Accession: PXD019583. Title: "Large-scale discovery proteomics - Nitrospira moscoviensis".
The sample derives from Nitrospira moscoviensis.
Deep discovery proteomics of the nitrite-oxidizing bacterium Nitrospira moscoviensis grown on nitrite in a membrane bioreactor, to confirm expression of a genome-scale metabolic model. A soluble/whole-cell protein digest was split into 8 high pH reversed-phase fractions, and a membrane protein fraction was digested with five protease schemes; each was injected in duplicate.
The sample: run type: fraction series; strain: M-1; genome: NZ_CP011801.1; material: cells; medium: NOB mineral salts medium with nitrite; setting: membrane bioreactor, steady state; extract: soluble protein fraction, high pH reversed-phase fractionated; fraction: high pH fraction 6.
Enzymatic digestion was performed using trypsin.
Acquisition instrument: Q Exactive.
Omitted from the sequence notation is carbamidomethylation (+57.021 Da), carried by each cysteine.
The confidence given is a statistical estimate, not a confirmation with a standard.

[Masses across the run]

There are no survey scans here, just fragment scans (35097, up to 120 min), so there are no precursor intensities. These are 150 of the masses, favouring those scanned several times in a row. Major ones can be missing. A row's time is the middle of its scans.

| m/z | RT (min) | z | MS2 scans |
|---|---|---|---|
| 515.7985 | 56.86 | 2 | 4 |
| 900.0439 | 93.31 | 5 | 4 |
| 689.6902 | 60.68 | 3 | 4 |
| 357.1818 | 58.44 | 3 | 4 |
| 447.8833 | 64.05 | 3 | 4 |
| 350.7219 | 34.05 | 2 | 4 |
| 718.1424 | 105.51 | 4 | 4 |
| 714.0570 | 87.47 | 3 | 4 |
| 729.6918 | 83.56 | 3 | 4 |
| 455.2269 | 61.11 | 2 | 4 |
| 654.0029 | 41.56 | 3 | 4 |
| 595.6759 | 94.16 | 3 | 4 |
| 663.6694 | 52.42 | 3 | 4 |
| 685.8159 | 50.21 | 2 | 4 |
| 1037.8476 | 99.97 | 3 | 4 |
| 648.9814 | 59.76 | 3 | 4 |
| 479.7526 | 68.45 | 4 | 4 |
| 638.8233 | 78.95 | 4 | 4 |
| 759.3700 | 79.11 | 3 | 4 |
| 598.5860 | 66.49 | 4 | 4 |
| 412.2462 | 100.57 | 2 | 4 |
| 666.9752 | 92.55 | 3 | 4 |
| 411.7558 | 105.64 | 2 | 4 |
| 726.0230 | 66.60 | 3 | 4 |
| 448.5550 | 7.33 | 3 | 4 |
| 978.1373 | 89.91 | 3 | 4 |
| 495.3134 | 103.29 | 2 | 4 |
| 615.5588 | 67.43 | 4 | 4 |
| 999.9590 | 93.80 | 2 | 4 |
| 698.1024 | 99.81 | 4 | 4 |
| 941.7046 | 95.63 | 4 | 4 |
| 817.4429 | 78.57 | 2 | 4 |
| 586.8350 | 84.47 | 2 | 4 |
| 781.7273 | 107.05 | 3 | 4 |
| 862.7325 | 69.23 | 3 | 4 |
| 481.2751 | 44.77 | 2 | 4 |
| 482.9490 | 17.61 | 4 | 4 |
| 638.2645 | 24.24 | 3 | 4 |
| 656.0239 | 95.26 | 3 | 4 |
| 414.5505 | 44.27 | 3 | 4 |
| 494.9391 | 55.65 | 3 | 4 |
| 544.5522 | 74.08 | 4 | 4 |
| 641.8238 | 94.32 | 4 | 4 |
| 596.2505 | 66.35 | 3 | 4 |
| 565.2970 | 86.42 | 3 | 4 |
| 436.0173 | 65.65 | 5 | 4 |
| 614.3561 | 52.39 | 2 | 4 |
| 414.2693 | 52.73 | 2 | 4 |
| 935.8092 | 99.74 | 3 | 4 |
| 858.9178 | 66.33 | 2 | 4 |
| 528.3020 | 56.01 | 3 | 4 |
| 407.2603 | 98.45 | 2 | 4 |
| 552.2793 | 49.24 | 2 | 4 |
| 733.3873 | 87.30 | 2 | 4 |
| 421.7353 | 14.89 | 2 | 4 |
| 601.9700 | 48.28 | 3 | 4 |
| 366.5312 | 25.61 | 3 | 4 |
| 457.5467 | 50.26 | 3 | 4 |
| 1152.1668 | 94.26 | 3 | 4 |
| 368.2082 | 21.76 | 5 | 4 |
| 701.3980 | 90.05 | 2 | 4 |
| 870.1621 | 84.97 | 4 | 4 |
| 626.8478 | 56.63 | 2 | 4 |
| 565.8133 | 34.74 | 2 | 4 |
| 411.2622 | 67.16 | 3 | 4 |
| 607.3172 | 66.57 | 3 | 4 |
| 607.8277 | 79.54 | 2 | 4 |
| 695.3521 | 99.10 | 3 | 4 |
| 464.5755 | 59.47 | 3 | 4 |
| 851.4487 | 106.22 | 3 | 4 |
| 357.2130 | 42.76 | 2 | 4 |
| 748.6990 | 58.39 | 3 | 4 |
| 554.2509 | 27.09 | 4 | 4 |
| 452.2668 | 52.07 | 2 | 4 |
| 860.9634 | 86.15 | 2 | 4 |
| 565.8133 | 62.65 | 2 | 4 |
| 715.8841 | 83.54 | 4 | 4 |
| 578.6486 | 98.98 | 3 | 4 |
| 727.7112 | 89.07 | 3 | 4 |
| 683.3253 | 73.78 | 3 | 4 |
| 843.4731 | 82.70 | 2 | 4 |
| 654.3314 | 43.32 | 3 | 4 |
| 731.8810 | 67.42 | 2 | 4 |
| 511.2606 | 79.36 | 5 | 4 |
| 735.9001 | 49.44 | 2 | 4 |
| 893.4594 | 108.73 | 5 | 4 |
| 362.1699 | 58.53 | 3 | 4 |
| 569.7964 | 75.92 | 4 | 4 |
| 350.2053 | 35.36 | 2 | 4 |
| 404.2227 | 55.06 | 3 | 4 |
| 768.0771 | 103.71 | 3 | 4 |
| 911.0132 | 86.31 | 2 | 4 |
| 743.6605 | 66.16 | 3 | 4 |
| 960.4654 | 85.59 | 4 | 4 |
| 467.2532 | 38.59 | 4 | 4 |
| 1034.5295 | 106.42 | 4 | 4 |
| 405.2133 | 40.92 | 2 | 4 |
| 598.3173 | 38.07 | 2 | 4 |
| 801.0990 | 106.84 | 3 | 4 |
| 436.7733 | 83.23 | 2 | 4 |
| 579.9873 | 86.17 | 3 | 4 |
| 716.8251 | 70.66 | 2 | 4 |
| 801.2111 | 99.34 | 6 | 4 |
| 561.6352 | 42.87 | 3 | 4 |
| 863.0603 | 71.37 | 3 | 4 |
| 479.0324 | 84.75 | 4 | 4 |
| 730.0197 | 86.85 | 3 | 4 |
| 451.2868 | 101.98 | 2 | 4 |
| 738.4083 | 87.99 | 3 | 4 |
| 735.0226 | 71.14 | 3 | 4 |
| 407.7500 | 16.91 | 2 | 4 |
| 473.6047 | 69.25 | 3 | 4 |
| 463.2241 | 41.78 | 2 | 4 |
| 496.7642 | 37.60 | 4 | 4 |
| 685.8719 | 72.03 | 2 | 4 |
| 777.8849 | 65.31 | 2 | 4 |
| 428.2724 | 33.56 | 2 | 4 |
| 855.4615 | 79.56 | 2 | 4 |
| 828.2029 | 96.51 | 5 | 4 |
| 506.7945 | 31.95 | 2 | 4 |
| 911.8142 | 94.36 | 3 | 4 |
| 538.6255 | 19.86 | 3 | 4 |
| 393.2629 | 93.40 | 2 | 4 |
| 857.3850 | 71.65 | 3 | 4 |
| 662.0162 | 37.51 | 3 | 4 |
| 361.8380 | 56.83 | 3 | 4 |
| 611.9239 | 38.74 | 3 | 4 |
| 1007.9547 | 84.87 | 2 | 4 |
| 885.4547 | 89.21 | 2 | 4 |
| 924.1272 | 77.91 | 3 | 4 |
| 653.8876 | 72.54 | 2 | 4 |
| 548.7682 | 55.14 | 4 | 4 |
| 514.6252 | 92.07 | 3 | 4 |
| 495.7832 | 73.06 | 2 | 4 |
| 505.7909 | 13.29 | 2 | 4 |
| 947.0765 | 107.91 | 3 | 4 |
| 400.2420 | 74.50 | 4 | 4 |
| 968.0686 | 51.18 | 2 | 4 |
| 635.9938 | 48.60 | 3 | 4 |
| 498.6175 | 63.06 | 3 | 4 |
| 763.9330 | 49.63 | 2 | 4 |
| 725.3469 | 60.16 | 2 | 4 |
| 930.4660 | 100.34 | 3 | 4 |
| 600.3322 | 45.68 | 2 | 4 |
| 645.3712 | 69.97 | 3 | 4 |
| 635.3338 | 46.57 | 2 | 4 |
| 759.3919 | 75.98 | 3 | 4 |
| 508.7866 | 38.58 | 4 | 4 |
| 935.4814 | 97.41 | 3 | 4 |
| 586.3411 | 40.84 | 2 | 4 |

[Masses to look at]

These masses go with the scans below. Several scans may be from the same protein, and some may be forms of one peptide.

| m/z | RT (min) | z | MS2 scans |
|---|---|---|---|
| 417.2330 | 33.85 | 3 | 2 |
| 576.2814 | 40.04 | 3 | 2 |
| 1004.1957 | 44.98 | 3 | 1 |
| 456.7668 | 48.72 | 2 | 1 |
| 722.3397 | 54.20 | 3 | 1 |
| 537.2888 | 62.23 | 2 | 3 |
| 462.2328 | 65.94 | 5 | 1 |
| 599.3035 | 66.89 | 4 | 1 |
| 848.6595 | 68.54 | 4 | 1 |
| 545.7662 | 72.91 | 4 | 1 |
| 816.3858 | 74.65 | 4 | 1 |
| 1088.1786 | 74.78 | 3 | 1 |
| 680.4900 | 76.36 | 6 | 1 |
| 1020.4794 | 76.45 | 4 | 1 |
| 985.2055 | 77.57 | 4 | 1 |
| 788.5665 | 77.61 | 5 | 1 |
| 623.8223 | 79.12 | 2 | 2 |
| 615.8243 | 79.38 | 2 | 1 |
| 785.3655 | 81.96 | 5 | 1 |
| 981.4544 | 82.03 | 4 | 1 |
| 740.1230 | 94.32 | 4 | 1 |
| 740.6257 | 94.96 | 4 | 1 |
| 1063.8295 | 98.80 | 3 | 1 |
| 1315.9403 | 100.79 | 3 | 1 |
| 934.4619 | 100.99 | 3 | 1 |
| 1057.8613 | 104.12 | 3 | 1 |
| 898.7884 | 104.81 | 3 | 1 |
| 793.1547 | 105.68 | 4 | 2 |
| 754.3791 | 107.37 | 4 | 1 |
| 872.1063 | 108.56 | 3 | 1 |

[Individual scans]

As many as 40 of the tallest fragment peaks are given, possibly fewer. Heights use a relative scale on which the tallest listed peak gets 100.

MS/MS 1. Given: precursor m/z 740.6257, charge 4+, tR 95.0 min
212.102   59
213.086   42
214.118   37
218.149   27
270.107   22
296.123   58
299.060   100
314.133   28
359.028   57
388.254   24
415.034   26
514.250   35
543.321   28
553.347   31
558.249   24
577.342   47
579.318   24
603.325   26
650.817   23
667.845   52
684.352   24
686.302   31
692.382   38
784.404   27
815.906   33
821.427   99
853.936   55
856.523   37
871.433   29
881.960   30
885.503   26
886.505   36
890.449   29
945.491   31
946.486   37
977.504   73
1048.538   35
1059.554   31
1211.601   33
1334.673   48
Rank 1: RVWHLEPSLTDPDTVYAGVEDAALFR with an M+2 precursor - 90%
Fragment ions: 821.427 [b_6], 977.504 [y_9], 296.123 [internal-EPS-H2O], 667.845 [b_11^2+], 1334.673 [b_11], 577.342 [y_5], 692.382 [y_6], 1048.538 [y_10], 514.250 [internal-PSLTD], 815.906 [b_14-NH3^2+], 1211.601 [y_11], 314.133 [internal-EPS], 579.318 [b_4]

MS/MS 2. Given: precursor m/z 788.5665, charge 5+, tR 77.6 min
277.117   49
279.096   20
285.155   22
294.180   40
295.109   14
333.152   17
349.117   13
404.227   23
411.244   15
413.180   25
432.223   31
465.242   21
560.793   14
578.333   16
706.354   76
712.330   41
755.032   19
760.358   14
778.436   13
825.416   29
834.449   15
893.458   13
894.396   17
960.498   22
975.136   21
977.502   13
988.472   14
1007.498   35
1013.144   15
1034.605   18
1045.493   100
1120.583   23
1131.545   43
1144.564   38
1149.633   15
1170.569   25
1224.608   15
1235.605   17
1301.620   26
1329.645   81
Rank 1: GASNM(ox)FLYDSSAETGKPLTTHQWYDGTQKPWEFK with an M+2 precursor - 55%
Fragment ions: 706.354 [y_5], 1131.545 [y_18^2+], 294.180 [y_2], 413.180 [b_5-CH4SO], 1120.583 [y_9], 1235.605 [y_10], 834.449 [y_6], 1013.144 [y_26^3+], 560.793 [y_9^2+], 349.117 [internal-SNM(ox)]

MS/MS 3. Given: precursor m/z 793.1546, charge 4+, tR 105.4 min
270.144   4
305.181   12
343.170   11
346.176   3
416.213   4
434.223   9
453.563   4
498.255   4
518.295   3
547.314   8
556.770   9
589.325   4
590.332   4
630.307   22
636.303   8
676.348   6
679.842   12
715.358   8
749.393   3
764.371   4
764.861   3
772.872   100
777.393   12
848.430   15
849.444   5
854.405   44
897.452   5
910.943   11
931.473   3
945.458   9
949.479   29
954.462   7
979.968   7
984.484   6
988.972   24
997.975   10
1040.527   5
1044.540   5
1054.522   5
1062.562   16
Rank 1: RADGREEALNFVADYLSSLITATEIESAK - 99%
Fragment ions: 772.872 [b_14^2+], 854.405 [b_15^2+], 949.479 [y_9], 988.972 [b_18-H2O^2+], 630.307 [b_11^2+], 1062.562 [y_10], 848.430 [y_8], 679.842 [b_12^2+], 777.393 [y_7], 305.181 [y_3], 910.943 [b_16^2+], 343.170 [b_3], 997.975 [b_18^2+], 945.458 [b_17-H2O^2+], 556.770 [b_10^2+], 434.223 [y_4], 715.358 [b_13^2+], 954.462 [b_17^2+], 676.348 [y_6], 897.452 [y_17-H2O^2+], 1054.522 [b_19^2+], 453.563 [b_12^3+], 416.213 [y_4-H2O], 931.473 [y_9-H2O]

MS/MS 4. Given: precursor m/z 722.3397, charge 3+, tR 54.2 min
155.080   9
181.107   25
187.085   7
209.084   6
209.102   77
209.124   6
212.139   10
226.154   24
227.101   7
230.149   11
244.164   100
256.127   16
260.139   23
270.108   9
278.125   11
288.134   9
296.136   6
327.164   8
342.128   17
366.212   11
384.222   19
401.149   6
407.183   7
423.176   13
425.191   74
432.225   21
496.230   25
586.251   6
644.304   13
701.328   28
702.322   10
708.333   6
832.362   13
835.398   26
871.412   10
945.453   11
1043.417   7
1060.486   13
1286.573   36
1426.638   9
Rank 1: TWHAPGTKPEDLMGPDGMPK - 99%
Fragment ions: 244.164 [y_2], 209.102 [internal-HA], 425.191 [b_3], 1286.573 [y_12], 701.328 [y_7], 835.398 [y_16^2+], 181.107 [internal-HA-CO], 496.230 [b_4], 226.154 [y_2-H2O], 260.139 [a_2], 432.225 [y_4], 384.222 [internal-PGTK], 342.128 [internal-PED], 256.127 [internal-PGT], 832.362 [y_8], 644.304 [y_6], 1060.486 [y_10], 230.149 [internal-TK], 945.453 [y_9], 212.139 [internal-TK-H2O], 155.080 [internal-PG], 288.134 [b_2], 270.108 [internal-GPD], 327.164 [internal-APGT], 227.101 [internal-PE], 407.183 [b_3-H2O], 586.251 [y_11-H2O^2+], 401.149 [internal-MGPD]

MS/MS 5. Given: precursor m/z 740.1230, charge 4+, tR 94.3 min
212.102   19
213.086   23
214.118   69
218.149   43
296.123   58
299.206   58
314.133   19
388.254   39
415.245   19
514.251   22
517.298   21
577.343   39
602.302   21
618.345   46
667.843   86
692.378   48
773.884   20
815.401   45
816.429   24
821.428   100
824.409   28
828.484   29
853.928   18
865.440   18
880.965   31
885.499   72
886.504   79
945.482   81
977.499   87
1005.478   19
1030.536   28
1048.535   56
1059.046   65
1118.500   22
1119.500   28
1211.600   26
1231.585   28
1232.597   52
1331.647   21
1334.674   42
Rank 1: RVWHLEPSLTDPDTVYAGVEDAALFR - 90%
Fragment ions: 821.428 [b_6], 977.499 [y_9], 667.843 [b_11^2+], 296.123 [internal-EPS-H2O], 1048.535 [y_10], 692.378 [y_6], 815.401 [b_14-H2O^2+], 1334.674 [b_11], 577.343 [y_5], 824.409 [b_14^2+], 1030.536 [y_10-H2O], 1211.600 [y_11], 514.251 [internal-PSLTD], 773.884 [b_13^2+], 314.133 [internal-EPS], 865.440 [b_15-NH3^2+]
Apparently also in the isolation window: VGGIEEFDRDLVGPLTEGLAK, 3+, precursor 739.06. Ions: 214.118 [b_3], 218.149 [y_2], 388.254 [y_4], 517.298 [y_5], 618.345 [y_6], 828.484 [y_8], 885.499 [y_9], 1118.500 [b_10], 1231.585 [b_11]

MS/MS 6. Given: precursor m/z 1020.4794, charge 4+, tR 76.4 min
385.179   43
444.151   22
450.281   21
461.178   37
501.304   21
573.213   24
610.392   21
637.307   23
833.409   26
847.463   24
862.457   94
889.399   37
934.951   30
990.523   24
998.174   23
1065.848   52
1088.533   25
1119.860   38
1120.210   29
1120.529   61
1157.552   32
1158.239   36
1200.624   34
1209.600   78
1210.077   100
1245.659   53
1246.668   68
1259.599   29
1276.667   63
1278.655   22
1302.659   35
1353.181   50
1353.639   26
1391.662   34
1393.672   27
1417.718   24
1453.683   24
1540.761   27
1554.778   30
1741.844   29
Rank 1: GASNMFLYDSSAETGKPLTTHQWYDGTQKPWEFKR with an M+2 precursor - 35%; or GASNMFLYDSSAETGKPLTTHQ(deam)WYDGTQKPWEFKR with an M+1 precursor - 20%
The 1 Da shift has two readings: isotope or deamidation.
Fragment ions for the leading candidate: 862.457 [y_6], 1209.600 [y_19^2+], 1276.667 [y_10], 461.178 [b_5], 934.951 [y_14^2+], 1554.778 [y_12], 444.151 [b_5-NH3], 450.281 [y_3]

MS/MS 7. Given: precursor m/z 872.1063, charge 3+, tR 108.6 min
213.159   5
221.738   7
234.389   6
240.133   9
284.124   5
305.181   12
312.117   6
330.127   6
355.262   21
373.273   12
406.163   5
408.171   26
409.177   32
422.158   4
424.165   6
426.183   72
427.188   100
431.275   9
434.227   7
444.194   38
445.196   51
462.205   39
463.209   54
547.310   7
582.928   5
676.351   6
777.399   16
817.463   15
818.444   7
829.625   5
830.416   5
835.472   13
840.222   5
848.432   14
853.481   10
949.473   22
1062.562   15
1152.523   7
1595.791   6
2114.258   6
Against scan 3, this peptide measures about 555.29 Da lighter. Shared peaks include that scan's y_3, y_4, y_6, y_7, y_8, y_9 and y_10.
Rank 1: EEALNFVADYLSSLITATEIESAK - 90%
Fragment ions: 949.473 [y_9], 777.399 [y_7], 1062.562 [y_10], 848.432 [y_8], 305.181 [y_3], 547.310 [y_5], 434.227 [y_4], 1152.523 [b_10], 312.117 [b_3-H2O], 330.127 [b_3], 676.351 [y_6], 830.416 [y_8-H2O]

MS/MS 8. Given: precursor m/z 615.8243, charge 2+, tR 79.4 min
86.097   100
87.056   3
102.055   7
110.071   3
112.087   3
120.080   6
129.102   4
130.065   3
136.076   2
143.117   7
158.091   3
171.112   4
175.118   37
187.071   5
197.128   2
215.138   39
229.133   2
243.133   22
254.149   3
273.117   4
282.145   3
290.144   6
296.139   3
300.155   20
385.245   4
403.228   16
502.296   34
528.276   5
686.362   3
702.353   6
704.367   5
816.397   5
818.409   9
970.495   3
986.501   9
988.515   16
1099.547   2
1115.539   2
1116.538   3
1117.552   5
Rank 1: IEGLNW(ox)VLDR - 90%
Fragment ions: 86.097 [Imm-L/I], 215.138 [a_2], 175.118 [y_1], 502.296 [y_4], 243.133 [b_2], 300.155 [b_3], 988.515 [y_8], 403.228 [y_3], 818.409 [y_6], 143.117 [internal-GL-CO], 102.055 [Imm-E], 290.144 [y_2], 704.367 [y_5], 1117.552 [y_9], 187.071 [internal-EG], 273.117 [y_2-NH3], 171.112 [internal-GL], 158.091 [y_1-NH3], 112.087 [Imm-R-NH3], 686.362 [y_5-H2O], 87.056 [Imm-N], 282.145 [b_3-H2O], 1099.547 [y_9-H2O]

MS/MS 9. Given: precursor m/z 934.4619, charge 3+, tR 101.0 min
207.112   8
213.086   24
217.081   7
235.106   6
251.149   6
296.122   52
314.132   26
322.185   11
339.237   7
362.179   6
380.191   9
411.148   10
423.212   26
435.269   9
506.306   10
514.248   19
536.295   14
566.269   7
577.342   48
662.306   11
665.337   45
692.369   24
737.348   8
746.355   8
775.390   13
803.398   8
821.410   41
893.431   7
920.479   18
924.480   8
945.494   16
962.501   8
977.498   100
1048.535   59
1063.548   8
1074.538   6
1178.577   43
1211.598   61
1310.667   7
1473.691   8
Compared with scan 5, this peptide measures about 156.10 Da lighter. The peaks in common include scan 5's y_5, y_6, y_9, y_10 and y_11. Shifted by that mass, divided by the ion's charge: that scan's b_6 to 665.337 (b_5 here), b_11 to 1178.577 (b_10 here), b_14^2+ to 746.355 (b_13^2+ here).
Rank 1: VWHLEPSLTDPDTVYAGVEDAALFR - 99%
Fragment ions: 977.498 [y_9], 1211.598 [y_11], 1048.535 [y_10], 296.122 [internal-EPS-H2O], 577.342 [y_5], 665.337 [b_5], 1178.577 [b_10], 821.410 [y_7], 423.212 [b_3], 314.132 [internal-EPS], 692.369 [y_6], 213.086 [internal-DP], 514.248 [internal-PSLTD], 920.479 [y_8], 536.295 [b_4], 322.185 [y_2], 506.306 [y_4], 380.191 [internal-HLE], 435.269 [y_3], 1473.691 [b_13-H2O], 737.348 [b_13-H2O^2+], 962.501 [b_8], 746.355 [b_13^2+], 1063.548 [b_9], 207.112 [internal-YA-CO], 803.398 [y_7-H2O], 1310.667 [y_12], 566.269 [internal-WHLE], 217.081 [internal-TD], 251.149 [internal-HL], 235.106 [internal-YA], 362.179 [internal-HLE-H2O]
Apparently also in the isolation window: KPIPGQNDLFETVTHGLPGSAMPSWEGILTEEQR, 4+, precursor 934.46. Ions: 339.237 [b_3], 662.306 [y_5], 775.390 [y_6], 945.494 [y_8], 1074.538 [y_9]

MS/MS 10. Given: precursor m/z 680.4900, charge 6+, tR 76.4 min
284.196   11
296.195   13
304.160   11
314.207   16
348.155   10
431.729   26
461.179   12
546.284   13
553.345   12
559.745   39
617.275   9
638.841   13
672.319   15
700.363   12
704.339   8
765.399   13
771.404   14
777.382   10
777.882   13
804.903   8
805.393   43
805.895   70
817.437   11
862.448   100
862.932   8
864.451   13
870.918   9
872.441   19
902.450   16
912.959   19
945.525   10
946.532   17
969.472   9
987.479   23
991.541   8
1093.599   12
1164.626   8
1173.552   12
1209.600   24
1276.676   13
Rank 1: GASNMFLYDSSAETGKPLTTHQWYDGTQKPWEFKR with an M+1 precursor - 60%
Fragment ions: 862.448 [y_6], 431.729 [y_6^2+], 1209.600 [y_19^2+], 777.882 [y_12^2+], 1276.676 [y_10], 638.841 [y_10^2+], 765.399 [y_5], 461.179 [b_5], 870.918 [y_13^2+]

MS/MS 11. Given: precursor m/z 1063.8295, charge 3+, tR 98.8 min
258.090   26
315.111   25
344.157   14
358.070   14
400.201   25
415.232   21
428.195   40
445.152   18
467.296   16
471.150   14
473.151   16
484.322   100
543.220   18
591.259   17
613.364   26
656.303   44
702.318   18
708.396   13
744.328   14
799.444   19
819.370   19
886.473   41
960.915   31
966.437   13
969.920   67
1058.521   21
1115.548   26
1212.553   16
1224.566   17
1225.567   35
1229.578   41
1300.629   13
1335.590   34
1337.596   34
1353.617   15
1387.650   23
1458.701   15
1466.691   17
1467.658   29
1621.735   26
Rank 1: LDPCGIYFGTTGGQVYASANGGDSWEPIVR with an M+2 precursor - 99%
Fragment ions: 484.322 [y_4], 656.303 [b_6], 1229.578 [y_11], 886.473 [y_7], 428.195 [internal-PCGI], 1225.567 [b_11], 1467.658 [b_14], 613.364 [y_5], 1115.548 [y_10], 1621.735 [y_15], 258.090 [internal-PC], 315.111 [internal-PCG], 1387.650 [y_13], 1058.521 [y_9], 799.444 [y_6], 819.370 [b_7], 543.220 [b_5], 591.259 [internal-PCGIY], 1212.553 [y_11-NH3], 467.296 [y_4-NH3], 1458.701 [y_14], 344.157 [internal-TGGQ], 966.437 [b_8], 1300.629 [y_12]

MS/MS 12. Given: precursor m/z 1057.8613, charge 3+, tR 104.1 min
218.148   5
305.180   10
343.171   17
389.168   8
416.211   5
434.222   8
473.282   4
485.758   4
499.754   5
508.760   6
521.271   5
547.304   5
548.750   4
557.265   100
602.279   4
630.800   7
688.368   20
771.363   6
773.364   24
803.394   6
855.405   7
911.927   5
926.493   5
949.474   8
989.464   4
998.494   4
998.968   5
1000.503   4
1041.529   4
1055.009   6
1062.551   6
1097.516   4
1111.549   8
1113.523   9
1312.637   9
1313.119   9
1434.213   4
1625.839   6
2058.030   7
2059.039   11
Rank 1: RADGREEALN(deam)FVADYLSSLITATEIESAK with an M+1 precursor - 90%
Fragment ions: 557.265 [b_10^2+], 773.364 [b_14^2+], 343.171 [b_3], 2059.039 [y_19 M+1], 305.180 [y_3], 1312.637 [b_24^2+], 1113.523 [b_10], 1111.549 [b_20^2+], 434.222 [y_4], 949.474 [y_9], 2058.030 [y_19], 630.800 [b_11^2+], 1062.551 [y_10], 1055.009 [b_19^2+], 1625.839 [y_15], 218.148 [y_2], 416.211 [y_4-H2O], 547.304 [y_5], 499.754 [b_9^2+], 548.750 [b_10-NH3^2+], 989.464 [b_18-H2O^2+], 998.494 [b_9]

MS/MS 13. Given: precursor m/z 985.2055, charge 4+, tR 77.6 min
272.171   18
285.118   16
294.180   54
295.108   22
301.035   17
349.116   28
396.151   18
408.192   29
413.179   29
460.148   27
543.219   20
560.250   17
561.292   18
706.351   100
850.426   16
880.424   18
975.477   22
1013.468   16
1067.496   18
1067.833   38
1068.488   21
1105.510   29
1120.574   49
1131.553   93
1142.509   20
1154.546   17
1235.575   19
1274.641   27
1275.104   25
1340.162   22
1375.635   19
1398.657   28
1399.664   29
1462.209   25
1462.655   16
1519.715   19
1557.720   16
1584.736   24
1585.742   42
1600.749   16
Rank 1: GASNM(ox)FLYDSSAETGKPLTTHQWYDGTQKPWEFK with an M+1 precursor - 55%
Fragment ions: 706.351 [y_5], 1131.553 [y_18^2+], 294.180 [y_2], 1120.574 [y_9], 1585.742 [y_12 M+1], 1067.833 [y_27^3+ M+1], 1399.664 [y_11 M+1], 408.192 [internal-M(ox)FL], 413.179 [b_5-CH4SO], 1398.657 [y_11], 349.116 [internal-SNM(ox)], 460.148 [b_5-NH3], 1274.641 [y_21^2+], 1584.736 [y_12], 1067.496 [y_27^3+], 560.250 [internal-PWEF], 1600.749 [y_27^2+]

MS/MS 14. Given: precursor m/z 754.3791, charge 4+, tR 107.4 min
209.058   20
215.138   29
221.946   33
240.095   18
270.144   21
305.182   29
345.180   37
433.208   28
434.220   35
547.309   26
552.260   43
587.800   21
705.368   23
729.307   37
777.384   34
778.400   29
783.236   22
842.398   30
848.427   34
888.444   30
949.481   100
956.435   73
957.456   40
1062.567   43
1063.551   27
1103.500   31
Rank 1: ADGREEALNFVADYLSSLITATEIESAK with an M+1 precursor - 90%
Fragment ions: 949.481 [y_9], 956.435 [b_9], 1062.567 [y_10], 552.260 [b_10^2+], 729.307 [b_7], 434.220 [y_4], 777.384 [y_7], 848.427 [y_8], 1103.500 [b_10], 842.398 [b_8], 215.138 [internal-IT], 305.182 [y_3], 433.208 [internal-FVAD], 547.309 [y_5]

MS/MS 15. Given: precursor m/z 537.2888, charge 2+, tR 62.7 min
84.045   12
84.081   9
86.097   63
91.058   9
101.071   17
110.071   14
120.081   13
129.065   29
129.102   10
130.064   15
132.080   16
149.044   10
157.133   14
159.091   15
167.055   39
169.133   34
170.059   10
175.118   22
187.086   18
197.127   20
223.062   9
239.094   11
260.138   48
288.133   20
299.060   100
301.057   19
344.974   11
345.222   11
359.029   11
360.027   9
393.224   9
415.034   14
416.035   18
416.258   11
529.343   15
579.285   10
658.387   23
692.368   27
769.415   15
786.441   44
Rank 1: TWQELAGLR - 99%
Fragment ions: 86.097 [Imm-L/I], 260.138 [a_2], 786.441 [y_7], 658.387 [y_6], 175.118 [y_1], 288.133 [b_2], 101.071 [Imm-Q], 769.415 [y_7-NH3], 159.091 [Imm-W], 529.343 [y_5], 84.045 [Imm-E-H2O], 416.258 [y_4], 345.222 [y_3]

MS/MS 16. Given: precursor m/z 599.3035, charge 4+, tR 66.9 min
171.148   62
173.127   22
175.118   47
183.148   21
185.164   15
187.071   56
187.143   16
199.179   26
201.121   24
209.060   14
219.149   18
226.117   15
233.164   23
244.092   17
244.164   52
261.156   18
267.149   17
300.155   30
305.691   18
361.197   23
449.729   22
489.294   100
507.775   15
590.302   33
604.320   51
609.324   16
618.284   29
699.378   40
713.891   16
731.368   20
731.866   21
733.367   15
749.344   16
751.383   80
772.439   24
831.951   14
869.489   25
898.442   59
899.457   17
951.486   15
Rank 1: unknown

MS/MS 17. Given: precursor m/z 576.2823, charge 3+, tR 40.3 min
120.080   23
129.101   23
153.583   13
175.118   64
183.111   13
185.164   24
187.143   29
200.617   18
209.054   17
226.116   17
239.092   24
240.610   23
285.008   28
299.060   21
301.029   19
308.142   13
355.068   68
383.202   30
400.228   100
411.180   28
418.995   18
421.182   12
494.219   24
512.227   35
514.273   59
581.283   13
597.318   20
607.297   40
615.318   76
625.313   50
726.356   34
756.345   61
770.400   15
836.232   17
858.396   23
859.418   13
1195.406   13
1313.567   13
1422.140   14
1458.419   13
Rank 1: CLHTIMLDQTNPQR - 99%
Fragment ions: 400.228 [y_3], 615.318 [y_5], 175.118 [y_1], 756.345 [b_6], 514.273 [y_4], 625.313 [b_5], 607.297 [b_10^2+], 512.227 [b_4], 726.356 [y_6-NH3], 383.202 [y_3-NH3], 411.180 [b_3], 494.219 [b_4-H2O], 858.396 [y_7], 597.318 [y_5-H2O], 200.617 [y_3^2+], 226.116 [internal-PQ]

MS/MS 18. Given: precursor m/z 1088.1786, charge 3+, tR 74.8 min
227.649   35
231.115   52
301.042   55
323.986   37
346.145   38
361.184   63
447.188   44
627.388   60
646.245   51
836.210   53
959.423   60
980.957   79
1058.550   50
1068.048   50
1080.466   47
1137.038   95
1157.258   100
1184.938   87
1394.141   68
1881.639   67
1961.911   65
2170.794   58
Rank 1: VMDECGLALAQLHGDETASYCEALGRPAVK with an M+1 precursor - 60%
Fragment ions: 1137.038 [y_21^2+], 980.957 [y_18^2+], 627.388 [y_6], 231.115 [b_2], 346.145 [b_3]

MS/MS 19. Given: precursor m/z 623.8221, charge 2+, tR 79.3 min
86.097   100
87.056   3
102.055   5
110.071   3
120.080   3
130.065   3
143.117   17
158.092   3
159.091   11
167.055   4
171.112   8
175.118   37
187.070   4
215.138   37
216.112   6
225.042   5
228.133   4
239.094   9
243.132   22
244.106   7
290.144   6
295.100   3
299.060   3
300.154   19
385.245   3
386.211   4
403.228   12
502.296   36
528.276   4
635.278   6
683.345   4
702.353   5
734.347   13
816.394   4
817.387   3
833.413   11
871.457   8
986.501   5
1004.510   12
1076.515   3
Relative to scan 8, this peptide measures about 16.00 Da heavier. Recurring here: that scan's b_2, b_3, y_1, y_2, y_3 and y_4. Shifted by that mass: that scan's y_8 to 1004.510.
Rank 1: IEGLNW(diox)VLDR - 90%
Fragment ions: 86.097 [Imm-L/I], 215.138 [a_2], 175.118 [y_1], 502.296 [y_4], 243.132 [b_2], 300.154 [b_3], 143.117 [internal-GL-CO], 403.228 [y_3], 1004.510 [y_8], 159.091 [Imm-W], 171.112 [internal-GL], 290.144 [y_2], 986.501 [y_8-H2O], 102.055 [Imm-E], 702.353 [y_5-H2O], 228.133 [internal-LN], 816.394 [y_6-H2O], 187.070 [internal-EG], 158.092 [y_1-NH3], 817.387 [y_6-NH3], 87.056 [Imm-N]

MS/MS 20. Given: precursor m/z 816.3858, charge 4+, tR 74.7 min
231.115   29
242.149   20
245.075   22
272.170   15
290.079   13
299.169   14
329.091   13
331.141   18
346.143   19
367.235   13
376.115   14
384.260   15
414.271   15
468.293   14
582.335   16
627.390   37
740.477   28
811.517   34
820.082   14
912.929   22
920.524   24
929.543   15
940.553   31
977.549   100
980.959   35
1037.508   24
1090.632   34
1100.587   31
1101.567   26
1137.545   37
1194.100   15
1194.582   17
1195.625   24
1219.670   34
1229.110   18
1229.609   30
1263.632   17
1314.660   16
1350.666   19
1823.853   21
Rank 1: VMDECGLALAQLHGDETASYCEALGRPAVK with an M+1 precursor - 50%; or VMDECGLALAQ(deam)LHGDETASYCEALGRPAVK - 35%
The 1 Da shift has two readings: isotope or deamidation.
Fragment ions for the leading candidate: 627.390 [y_6], 980.959 [y_18^2+], 811.517 [y_8], 940.553 [y_9], 1100.587 [y_10], 1229.609 [y_23^2+ M+1], 231.115 [b_2], 740.477 [y_7], 1037.508 [y_19^2+], 1823.853 [y_17], 242.149 [internal-GLA], 346.143 [b_3], 1350.666 [y_12], 1229.110 [y_23^2+], 331.141 [internal-CGL], 1263.632 [y_11], 414.271 [y_4], 376.115 [internal-MDE]

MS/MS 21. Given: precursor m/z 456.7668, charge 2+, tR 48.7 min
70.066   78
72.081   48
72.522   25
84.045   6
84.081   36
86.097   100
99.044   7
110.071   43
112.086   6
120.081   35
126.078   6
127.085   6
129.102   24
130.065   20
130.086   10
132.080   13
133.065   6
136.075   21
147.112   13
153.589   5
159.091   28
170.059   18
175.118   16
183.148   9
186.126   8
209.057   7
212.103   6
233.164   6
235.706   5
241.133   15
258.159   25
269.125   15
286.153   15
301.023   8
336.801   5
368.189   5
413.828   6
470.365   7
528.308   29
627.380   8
Rank 1: WVVPGNLK - 50%
Fragment ions: 86.097 [Imm-L/I], 70.066 [Imm-P], 72.081 [Imm-V], 84.081 [Imm-K-NH3], 528.308 [y_5], 159.091 [Imm-W], 258.159 [a_2], 129.102 [y_1-H2O], 286.153 [b_2], 269.125 [internal-PGN], 147.112 [y_1], 130.086 [y_1-NH3], 627.380 [y_6]

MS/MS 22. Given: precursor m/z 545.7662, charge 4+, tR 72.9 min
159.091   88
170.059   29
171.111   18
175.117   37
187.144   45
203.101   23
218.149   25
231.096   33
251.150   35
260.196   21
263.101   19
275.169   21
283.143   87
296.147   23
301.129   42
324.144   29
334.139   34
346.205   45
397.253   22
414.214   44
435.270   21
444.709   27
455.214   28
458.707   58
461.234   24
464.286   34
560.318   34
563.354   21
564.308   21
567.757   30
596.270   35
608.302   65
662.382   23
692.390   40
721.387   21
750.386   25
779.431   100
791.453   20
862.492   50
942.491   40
Rank 1: HWDVSGPHFAGWELYHLK with an M+1 precursor - 90%
Fragment ions: 159.091 [Imm-W], 458.707 [b_8^2+], 414.214 [internal-LYH], 596.270 [b_11^2+], 560.318 [y_4], 567.757 [b_10^2+], 324.144 [b_2], 296.147 [a_2], 397.253 [y_3], 260.196 [y_2]

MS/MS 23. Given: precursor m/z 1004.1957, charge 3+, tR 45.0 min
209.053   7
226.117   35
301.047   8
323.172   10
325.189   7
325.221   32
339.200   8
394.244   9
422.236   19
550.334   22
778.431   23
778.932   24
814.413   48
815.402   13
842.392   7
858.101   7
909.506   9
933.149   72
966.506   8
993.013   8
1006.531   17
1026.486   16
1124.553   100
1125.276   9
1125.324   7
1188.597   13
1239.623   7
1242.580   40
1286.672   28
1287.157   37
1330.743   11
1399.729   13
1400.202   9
Rank 1: none found

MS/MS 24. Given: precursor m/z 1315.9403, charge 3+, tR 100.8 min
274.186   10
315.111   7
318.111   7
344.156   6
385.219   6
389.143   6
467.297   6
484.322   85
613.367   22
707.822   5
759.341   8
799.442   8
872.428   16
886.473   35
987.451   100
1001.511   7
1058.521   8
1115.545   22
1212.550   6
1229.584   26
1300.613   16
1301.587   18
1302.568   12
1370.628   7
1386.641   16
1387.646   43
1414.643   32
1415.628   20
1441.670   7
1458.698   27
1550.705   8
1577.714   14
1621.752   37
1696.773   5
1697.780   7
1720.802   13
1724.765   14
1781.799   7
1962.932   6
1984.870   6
Rank 1: DAMAVDRLDPCGIYFGTTGGQVYASANGGDSWEPIVR - 99%
Fragment ions: 987.451 [b_9], 484.322 [y_4], 1387.646 [y_13], 1621.752 [y_15], 886.473 [y_7], 1414.643 [b_13], 1458.698 [y_14], 1229.584 [y_11], 1115.545 [y_10], 613.367 [y_5], 1300.613 [y_12], 1386.641 [a_13], 872.428 [b_8], 1724.765 [b_15], 1577.714 [b_14], 1720.802 [y_16], 274.186 [y_2], 759.341 [b_7], 799.442 [y_6], 1058.521 [y_9], 315.111 [internal-PCG], 1001.511 [y_8], 318.111 [b_3], 1781.799 [b_16], 1441.670 [y_14-NH3], 1370.628 [y_13-NH3], 1697.780 [a_15 M+1], 344.156 [internal-TGGQ], 1212.550 [y_11-NH3], 467.297 [y_4-NH3], 385.219 [internal-DRL], 1962.932 [y_19], 389.143 [b_4], 1696.773 [a_15], 707.822 [b_13^2+]

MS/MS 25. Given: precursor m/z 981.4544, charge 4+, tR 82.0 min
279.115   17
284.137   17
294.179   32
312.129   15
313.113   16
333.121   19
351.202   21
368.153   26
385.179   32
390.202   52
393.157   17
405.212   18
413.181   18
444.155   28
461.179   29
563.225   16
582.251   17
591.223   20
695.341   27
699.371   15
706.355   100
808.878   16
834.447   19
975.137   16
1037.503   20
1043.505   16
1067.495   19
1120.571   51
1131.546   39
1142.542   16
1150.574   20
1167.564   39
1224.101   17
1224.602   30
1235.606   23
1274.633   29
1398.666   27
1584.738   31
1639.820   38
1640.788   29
Rank 1: GASNMFLYDSSAETGKPLTTHQWYDGTQKPWEFK with an M+2 precursor - 85%
Fragment ions: 706.355 [y_5], 1120.571 [y_9], 1131.546 [y_18^2+], 294.179 [y_2], 1584.738 [y_12], 1224.602 [y_20^2+ M+1], 461.179 [b_5], 1274.633 [y_21^2+], 444.155 [b_5-NH3], 1398.666 [y_11], 1235.606 [y_10], 591.223 [b_6-NH3], 1067.495 [y_27^3+], 834.447 [y_6], 333.121 [internal-SNM], 413.181 [internal-PWE], 405.212 [y_3-H2O], 284.137 [internal-PW], 393.157 [internal-NMF], 1224.101 [y_20^2+], 279.115 [internal-MF], 313.113 [b_4-NH3], 312.129 [b_4-H2O]

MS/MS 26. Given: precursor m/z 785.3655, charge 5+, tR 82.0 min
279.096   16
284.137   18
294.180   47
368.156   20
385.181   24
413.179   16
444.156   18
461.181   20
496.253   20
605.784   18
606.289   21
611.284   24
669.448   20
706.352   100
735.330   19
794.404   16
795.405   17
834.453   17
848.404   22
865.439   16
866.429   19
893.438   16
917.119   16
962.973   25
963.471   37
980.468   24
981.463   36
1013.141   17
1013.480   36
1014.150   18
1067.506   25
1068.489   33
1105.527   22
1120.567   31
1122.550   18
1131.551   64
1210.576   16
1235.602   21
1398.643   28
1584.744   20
Rank 1: GASNMFLYDSSAETGKPLTTHQWYDGTQKPWEFK with an M+2 precursor - 85%; or GASN(deam)MFLYDSSAETGKPLTTHQWYDGTQKPWEFK with an M+1 precursor - 5%
The 1 Da shift has two readings: isotope or deamidation.
Fragment ions for the leading candidate: 706.352 [y_5], 1131.551 [y_18^2+], 294.180 [y_2], 1013.480 [y_26^3+ M+1], 1120.567 [y_9], 1067.506 [y_27^3+], 848.404 [y_13-NH3^2+], 1235.602 [y_10], 461.181 [b_5], 1584.744 [y_12], 1122.550 [y_18-H2O^2+], 444.156 [b_5-NH3], 284.137 [internal-PW], 834.453 [y_6], 1013.141 [y_26^3+], 413.179 [internal-PWE], 279.096 [internal-YD]

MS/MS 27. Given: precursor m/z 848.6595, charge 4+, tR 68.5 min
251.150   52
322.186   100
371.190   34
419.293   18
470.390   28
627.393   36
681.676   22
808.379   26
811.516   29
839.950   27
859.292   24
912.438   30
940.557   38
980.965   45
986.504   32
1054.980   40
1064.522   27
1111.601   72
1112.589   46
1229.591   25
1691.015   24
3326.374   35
Rank 1: KVMDECGLALAQLHGDETASYCEALGRPAVK with an M+2 precursor - 55%
Fragment ions: 980.965 [y_18^2+], 940.557 [y_9], 627.393 [y_6], 912.438 [y_17^2+], 811.516 [y_8]

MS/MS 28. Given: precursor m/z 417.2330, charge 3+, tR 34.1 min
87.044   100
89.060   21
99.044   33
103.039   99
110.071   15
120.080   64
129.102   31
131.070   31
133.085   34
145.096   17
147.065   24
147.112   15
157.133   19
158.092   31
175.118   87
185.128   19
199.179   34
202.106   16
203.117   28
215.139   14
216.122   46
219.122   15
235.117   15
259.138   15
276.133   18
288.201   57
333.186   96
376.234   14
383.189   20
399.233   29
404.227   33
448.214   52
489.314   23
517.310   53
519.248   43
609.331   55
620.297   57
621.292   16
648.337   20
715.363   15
Rank 1: KGAFILTADGTR - 99%
Fragment ions: 333.186 [y_3], 175.118 [y_1], 120.080 [b_3-H2O^2+], 620.297 [y_6], 517.310 [b_5], 448.214 [y_4], 519.248 [y_5], 404.227 [b_4], 158.092 [y_1-NH3], 489.314 [a_5], 276.133 [internal-GAF], 259.138 [y_2-NH3], 715.363 [y_7-H2O], 376.234 [a_4]

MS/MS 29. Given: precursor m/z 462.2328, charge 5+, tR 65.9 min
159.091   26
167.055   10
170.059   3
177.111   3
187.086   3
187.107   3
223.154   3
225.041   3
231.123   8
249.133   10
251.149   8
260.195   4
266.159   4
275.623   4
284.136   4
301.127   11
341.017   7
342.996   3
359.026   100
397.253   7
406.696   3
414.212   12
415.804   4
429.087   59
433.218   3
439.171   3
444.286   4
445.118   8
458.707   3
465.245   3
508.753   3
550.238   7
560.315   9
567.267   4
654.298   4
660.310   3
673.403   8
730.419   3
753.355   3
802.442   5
Rank 1: KHWDVSGPHFAGWELYHLK - 99%
Fragment ions: 159.091 [Imm-W], 414.212 [internal-LYH], 249.133 [b_2-NH3], 560.315 [y_4], 673.403 [y_5], 397.253 [y_3], 550.238 [b_4-NH3], 802.442 [y_6], 275.623 [b_4-NH3^2+], 284.136 [b_4^2+], 260.195 [y_2], 567.267 [b_4], 266.159 [b_2], 660.310 [b_12^2+], 753.355 [b_6], 439.171 [internal-HWD]

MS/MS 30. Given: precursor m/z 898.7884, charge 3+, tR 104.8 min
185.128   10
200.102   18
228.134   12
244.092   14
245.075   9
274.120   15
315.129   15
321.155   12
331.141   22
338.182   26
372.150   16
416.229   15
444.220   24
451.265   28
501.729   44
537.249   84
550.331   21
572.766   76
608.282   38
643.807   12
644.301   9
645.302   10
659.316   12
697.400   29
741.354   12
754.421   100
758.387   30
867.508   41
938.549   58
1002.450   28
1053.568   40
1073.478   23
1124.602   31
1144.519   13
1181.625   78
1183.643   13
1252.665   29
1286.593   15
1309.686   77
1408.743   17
Rank 1: ICGITNVEDAAAAVGAGADALGFVLYR - 99%
Fragment ions: 754.421 [y_6], 1181.625 [y_11], 1309.686 [y_13], 938.549 [y_8], 867.508 [y_7], 1053.568 [y_9], 1124.602 [y_10], 758.387 [b_7], 1252.665 [y_12], 697.400 [y_5], 451.265 [y_3], 1002.450 [b_9], 338.182 [y_2], 444.220 [b_4], 1073.478 [b_10], 331.141 [b_3], 550.331 [y_4], 200.102 [internal-AGA], 1408.743 [y_14], 274.120 [b_2], 416.229 [a_4], 315.129 [internal-AGAD], 1286.593 [b_13], 244.092 [internal-GAD], 1144.519 [b_11], 228.134 [internal-AVG], 321.155 [y_2-NH3], 659.316 [b_6], 741.354 [b_7-NH3], 185.128 [internal-AL], 245.075 [internal-ED]

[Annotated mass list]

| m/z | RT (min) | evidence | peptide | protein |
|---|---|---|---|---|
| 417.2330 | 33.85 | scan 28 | KGAFILTADGTR | Exo-alpha-sialidase (A0A0K2G7E8) |
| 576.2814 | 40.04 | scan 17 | CLHTIMLDQTNPQR | Exo-alpha-sialidase (A0A0K2G7E8) |
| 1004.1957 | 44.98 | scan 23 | not assigned | - |
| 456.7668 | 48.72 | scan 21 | WVVPGNLK (only a guess) | HEXXH motif domain-containing protein (A0A0K2GHG4), if the peptide is right |
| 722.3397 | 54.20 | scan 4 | TWHAPGTKPEDLMGPDGMPK | Exo-alpha-sialidase (A0A0K2G7E8) |
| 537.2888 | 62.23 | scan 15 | TWQELAGLR | Exo-alpha-sialidase (A0A0K2G7E8) |
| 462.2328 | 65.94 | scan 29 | KHWDVSGPHFAGWELYHLK | Exo-alpha-sialidase (A0A0K2G7E8) |
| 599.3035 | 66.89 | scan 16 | not assigned | - |
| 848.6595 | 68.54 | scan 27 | KVMDECGLALAQLHGDETASYCEALGRPAVK with an M+2 precursor (uncertain) | trpF, if the peptide is right |
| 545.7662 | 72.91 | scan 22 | HWDVSGPHFAGWELYHLK with an M+1 precursor | Exo-alpha-sialidase (A0A0K2G7E8) |
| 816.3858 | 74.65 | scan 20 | VMDECGLALAQLHGDETASYCEALGRPAVK with an M+1 precursor (uncertain) | trpF |
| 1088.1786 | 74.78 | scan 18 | VMDECGLALAQLHGDETASYCEALGRPAVK with an M+1 precursor (uncertain) | trpF, if the peptide is right |
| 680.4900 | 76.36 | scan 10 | GASNMFLYDSSAETGKPLTTHQWYDGTQKPWEFKR with an M+1 precursor (uncertain) | Exo-alpha-sialidase (A0A0K2G7E8), if the peptide is right |
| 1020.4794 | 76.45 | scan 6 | GASNMFLYDSSAETGKPLTTHQWYDGTQKPWEFKR with an M+2 precursor (only a guess) | Exo-alpha-sialidase (A0A0K2G7E8), if the peptide is right |
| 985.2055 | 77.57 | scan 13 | GASNM(ox)FLYDSSAETGKPLTTHQWYDGTQKPWEFK with an M+1 precursor (uncertain) | Exo-alpha-sialidase (A0A0K2G7E8), if the peptide is right |
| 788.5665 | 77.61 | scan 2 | GASNM(ox)FLYDSSAETGKPLTTHQWYDGTQKPWEFK with an M+2 precursor (uncertain) | Exo-alpha-sialidase (A0A0K2G7E8), if the peptide is right |
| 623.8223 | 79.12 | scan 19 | IEGLNW(diox)VLDR | Uncharacterized protein (A0A0K2G6U1) |
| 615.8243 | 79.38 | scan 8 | IEGLNW(ox)VLDR | Uncharacterized protein (A0A0K2G6U1) |
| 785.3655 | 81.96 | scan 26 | GASNMFLYDSSAETGKPLTTHQWYDGTQKPWEFK with an M+2 precursor | Exo-alpha-sialidase (A0A0K2G7E8) |
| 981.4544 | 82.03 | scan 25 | GASNMFLYDSSAETGKPLTTHQWYDGTQKPWEFK with an M+2 precursor | Exo-alpha-sialidase (A0A0K2G7E8) |
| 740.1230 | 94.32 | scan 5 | RVWHLEPSLTDPDTVYAGVEDAALFR | Exo-alpha-sialidase (A0A0K2G7E8) |
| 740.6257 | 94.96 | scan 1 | RVWHLEPSLTDPDTVYAGVEDAALFR with an M+2 precursor | Exo-alpha-sialidase (A0A0K2G7E8) |
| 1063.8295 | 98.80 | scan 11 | LDPCGIYFGTTGGQVYASANGGDSWEPIVR with an M+2 precursor | Exo-alpha-sialidase (A0A0K2G7E8) |
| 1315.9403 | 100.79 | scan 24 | DAMAVDRLDPCGIYFGTTGGQVYASANGGDSWEPIVR | Exo-alpha-sialidase (A0A0K2G7E8) |
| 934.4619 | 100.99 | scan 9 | VWHLEPSLTDPDTVYAGVEDAALFR | Exo-alpha-sialidase (A0A0K2G7E8) |
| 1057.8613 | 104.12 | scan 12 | RADGREEALN(deam)FVADYLSSLITATEIESAK with an M+1 precursor | Uncharacterized protein (A0A0K2G6U1) |
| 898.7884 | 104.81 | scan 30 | ICGITNVEDAAAAVGAGADALGFVLYR | trpF |
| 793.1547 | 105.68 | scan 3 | RADGREEALNFVADYLSSLITATEIESAK | Uncharacterized protein (A0A0K2G6U1) |
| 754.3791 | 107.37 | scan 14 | ADGREEALNFVADYLSSLITATEIESAK with an M+1 precursor | Uncharacterized protein (A0A0K2G6U1) |
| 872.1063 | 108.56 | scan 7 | EEALNFVADYLSSLITATEIESAK | Uncharacterized protein (A0A0K2G6U1) |

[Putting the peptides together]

- Scans 1, 4, 5, 9, 11, 15, 17, 22, 24, 25, 26, 28 and 29: 11 peptides of Exo-alpha-sialidase (NITMOv2_0447, A0A0K2G7E8). These scans cover residues 12-42, 73-152, 159-167, 182-195 and 344-380 of its 393 residues. Scans 2, 6, 10 and 13 may belong here too.
- Scans 3, 7, 8, 12, 14 and 19: 4 peptides of Uncharacterized protein (NITMOv2_0252, A0A0K2G6U1). These scans cover residues 41-50 and 91-119 of its 122 residues.
- Scans 20 and 30: 2 peptides of N-(5'-phosphoribosyl)anthranilate isomerase (trpF, A0A0K2GCN3). These scans cover residues 8-34 and 73-102 of its 211 residues. Scans 18 and 27 may belong here too.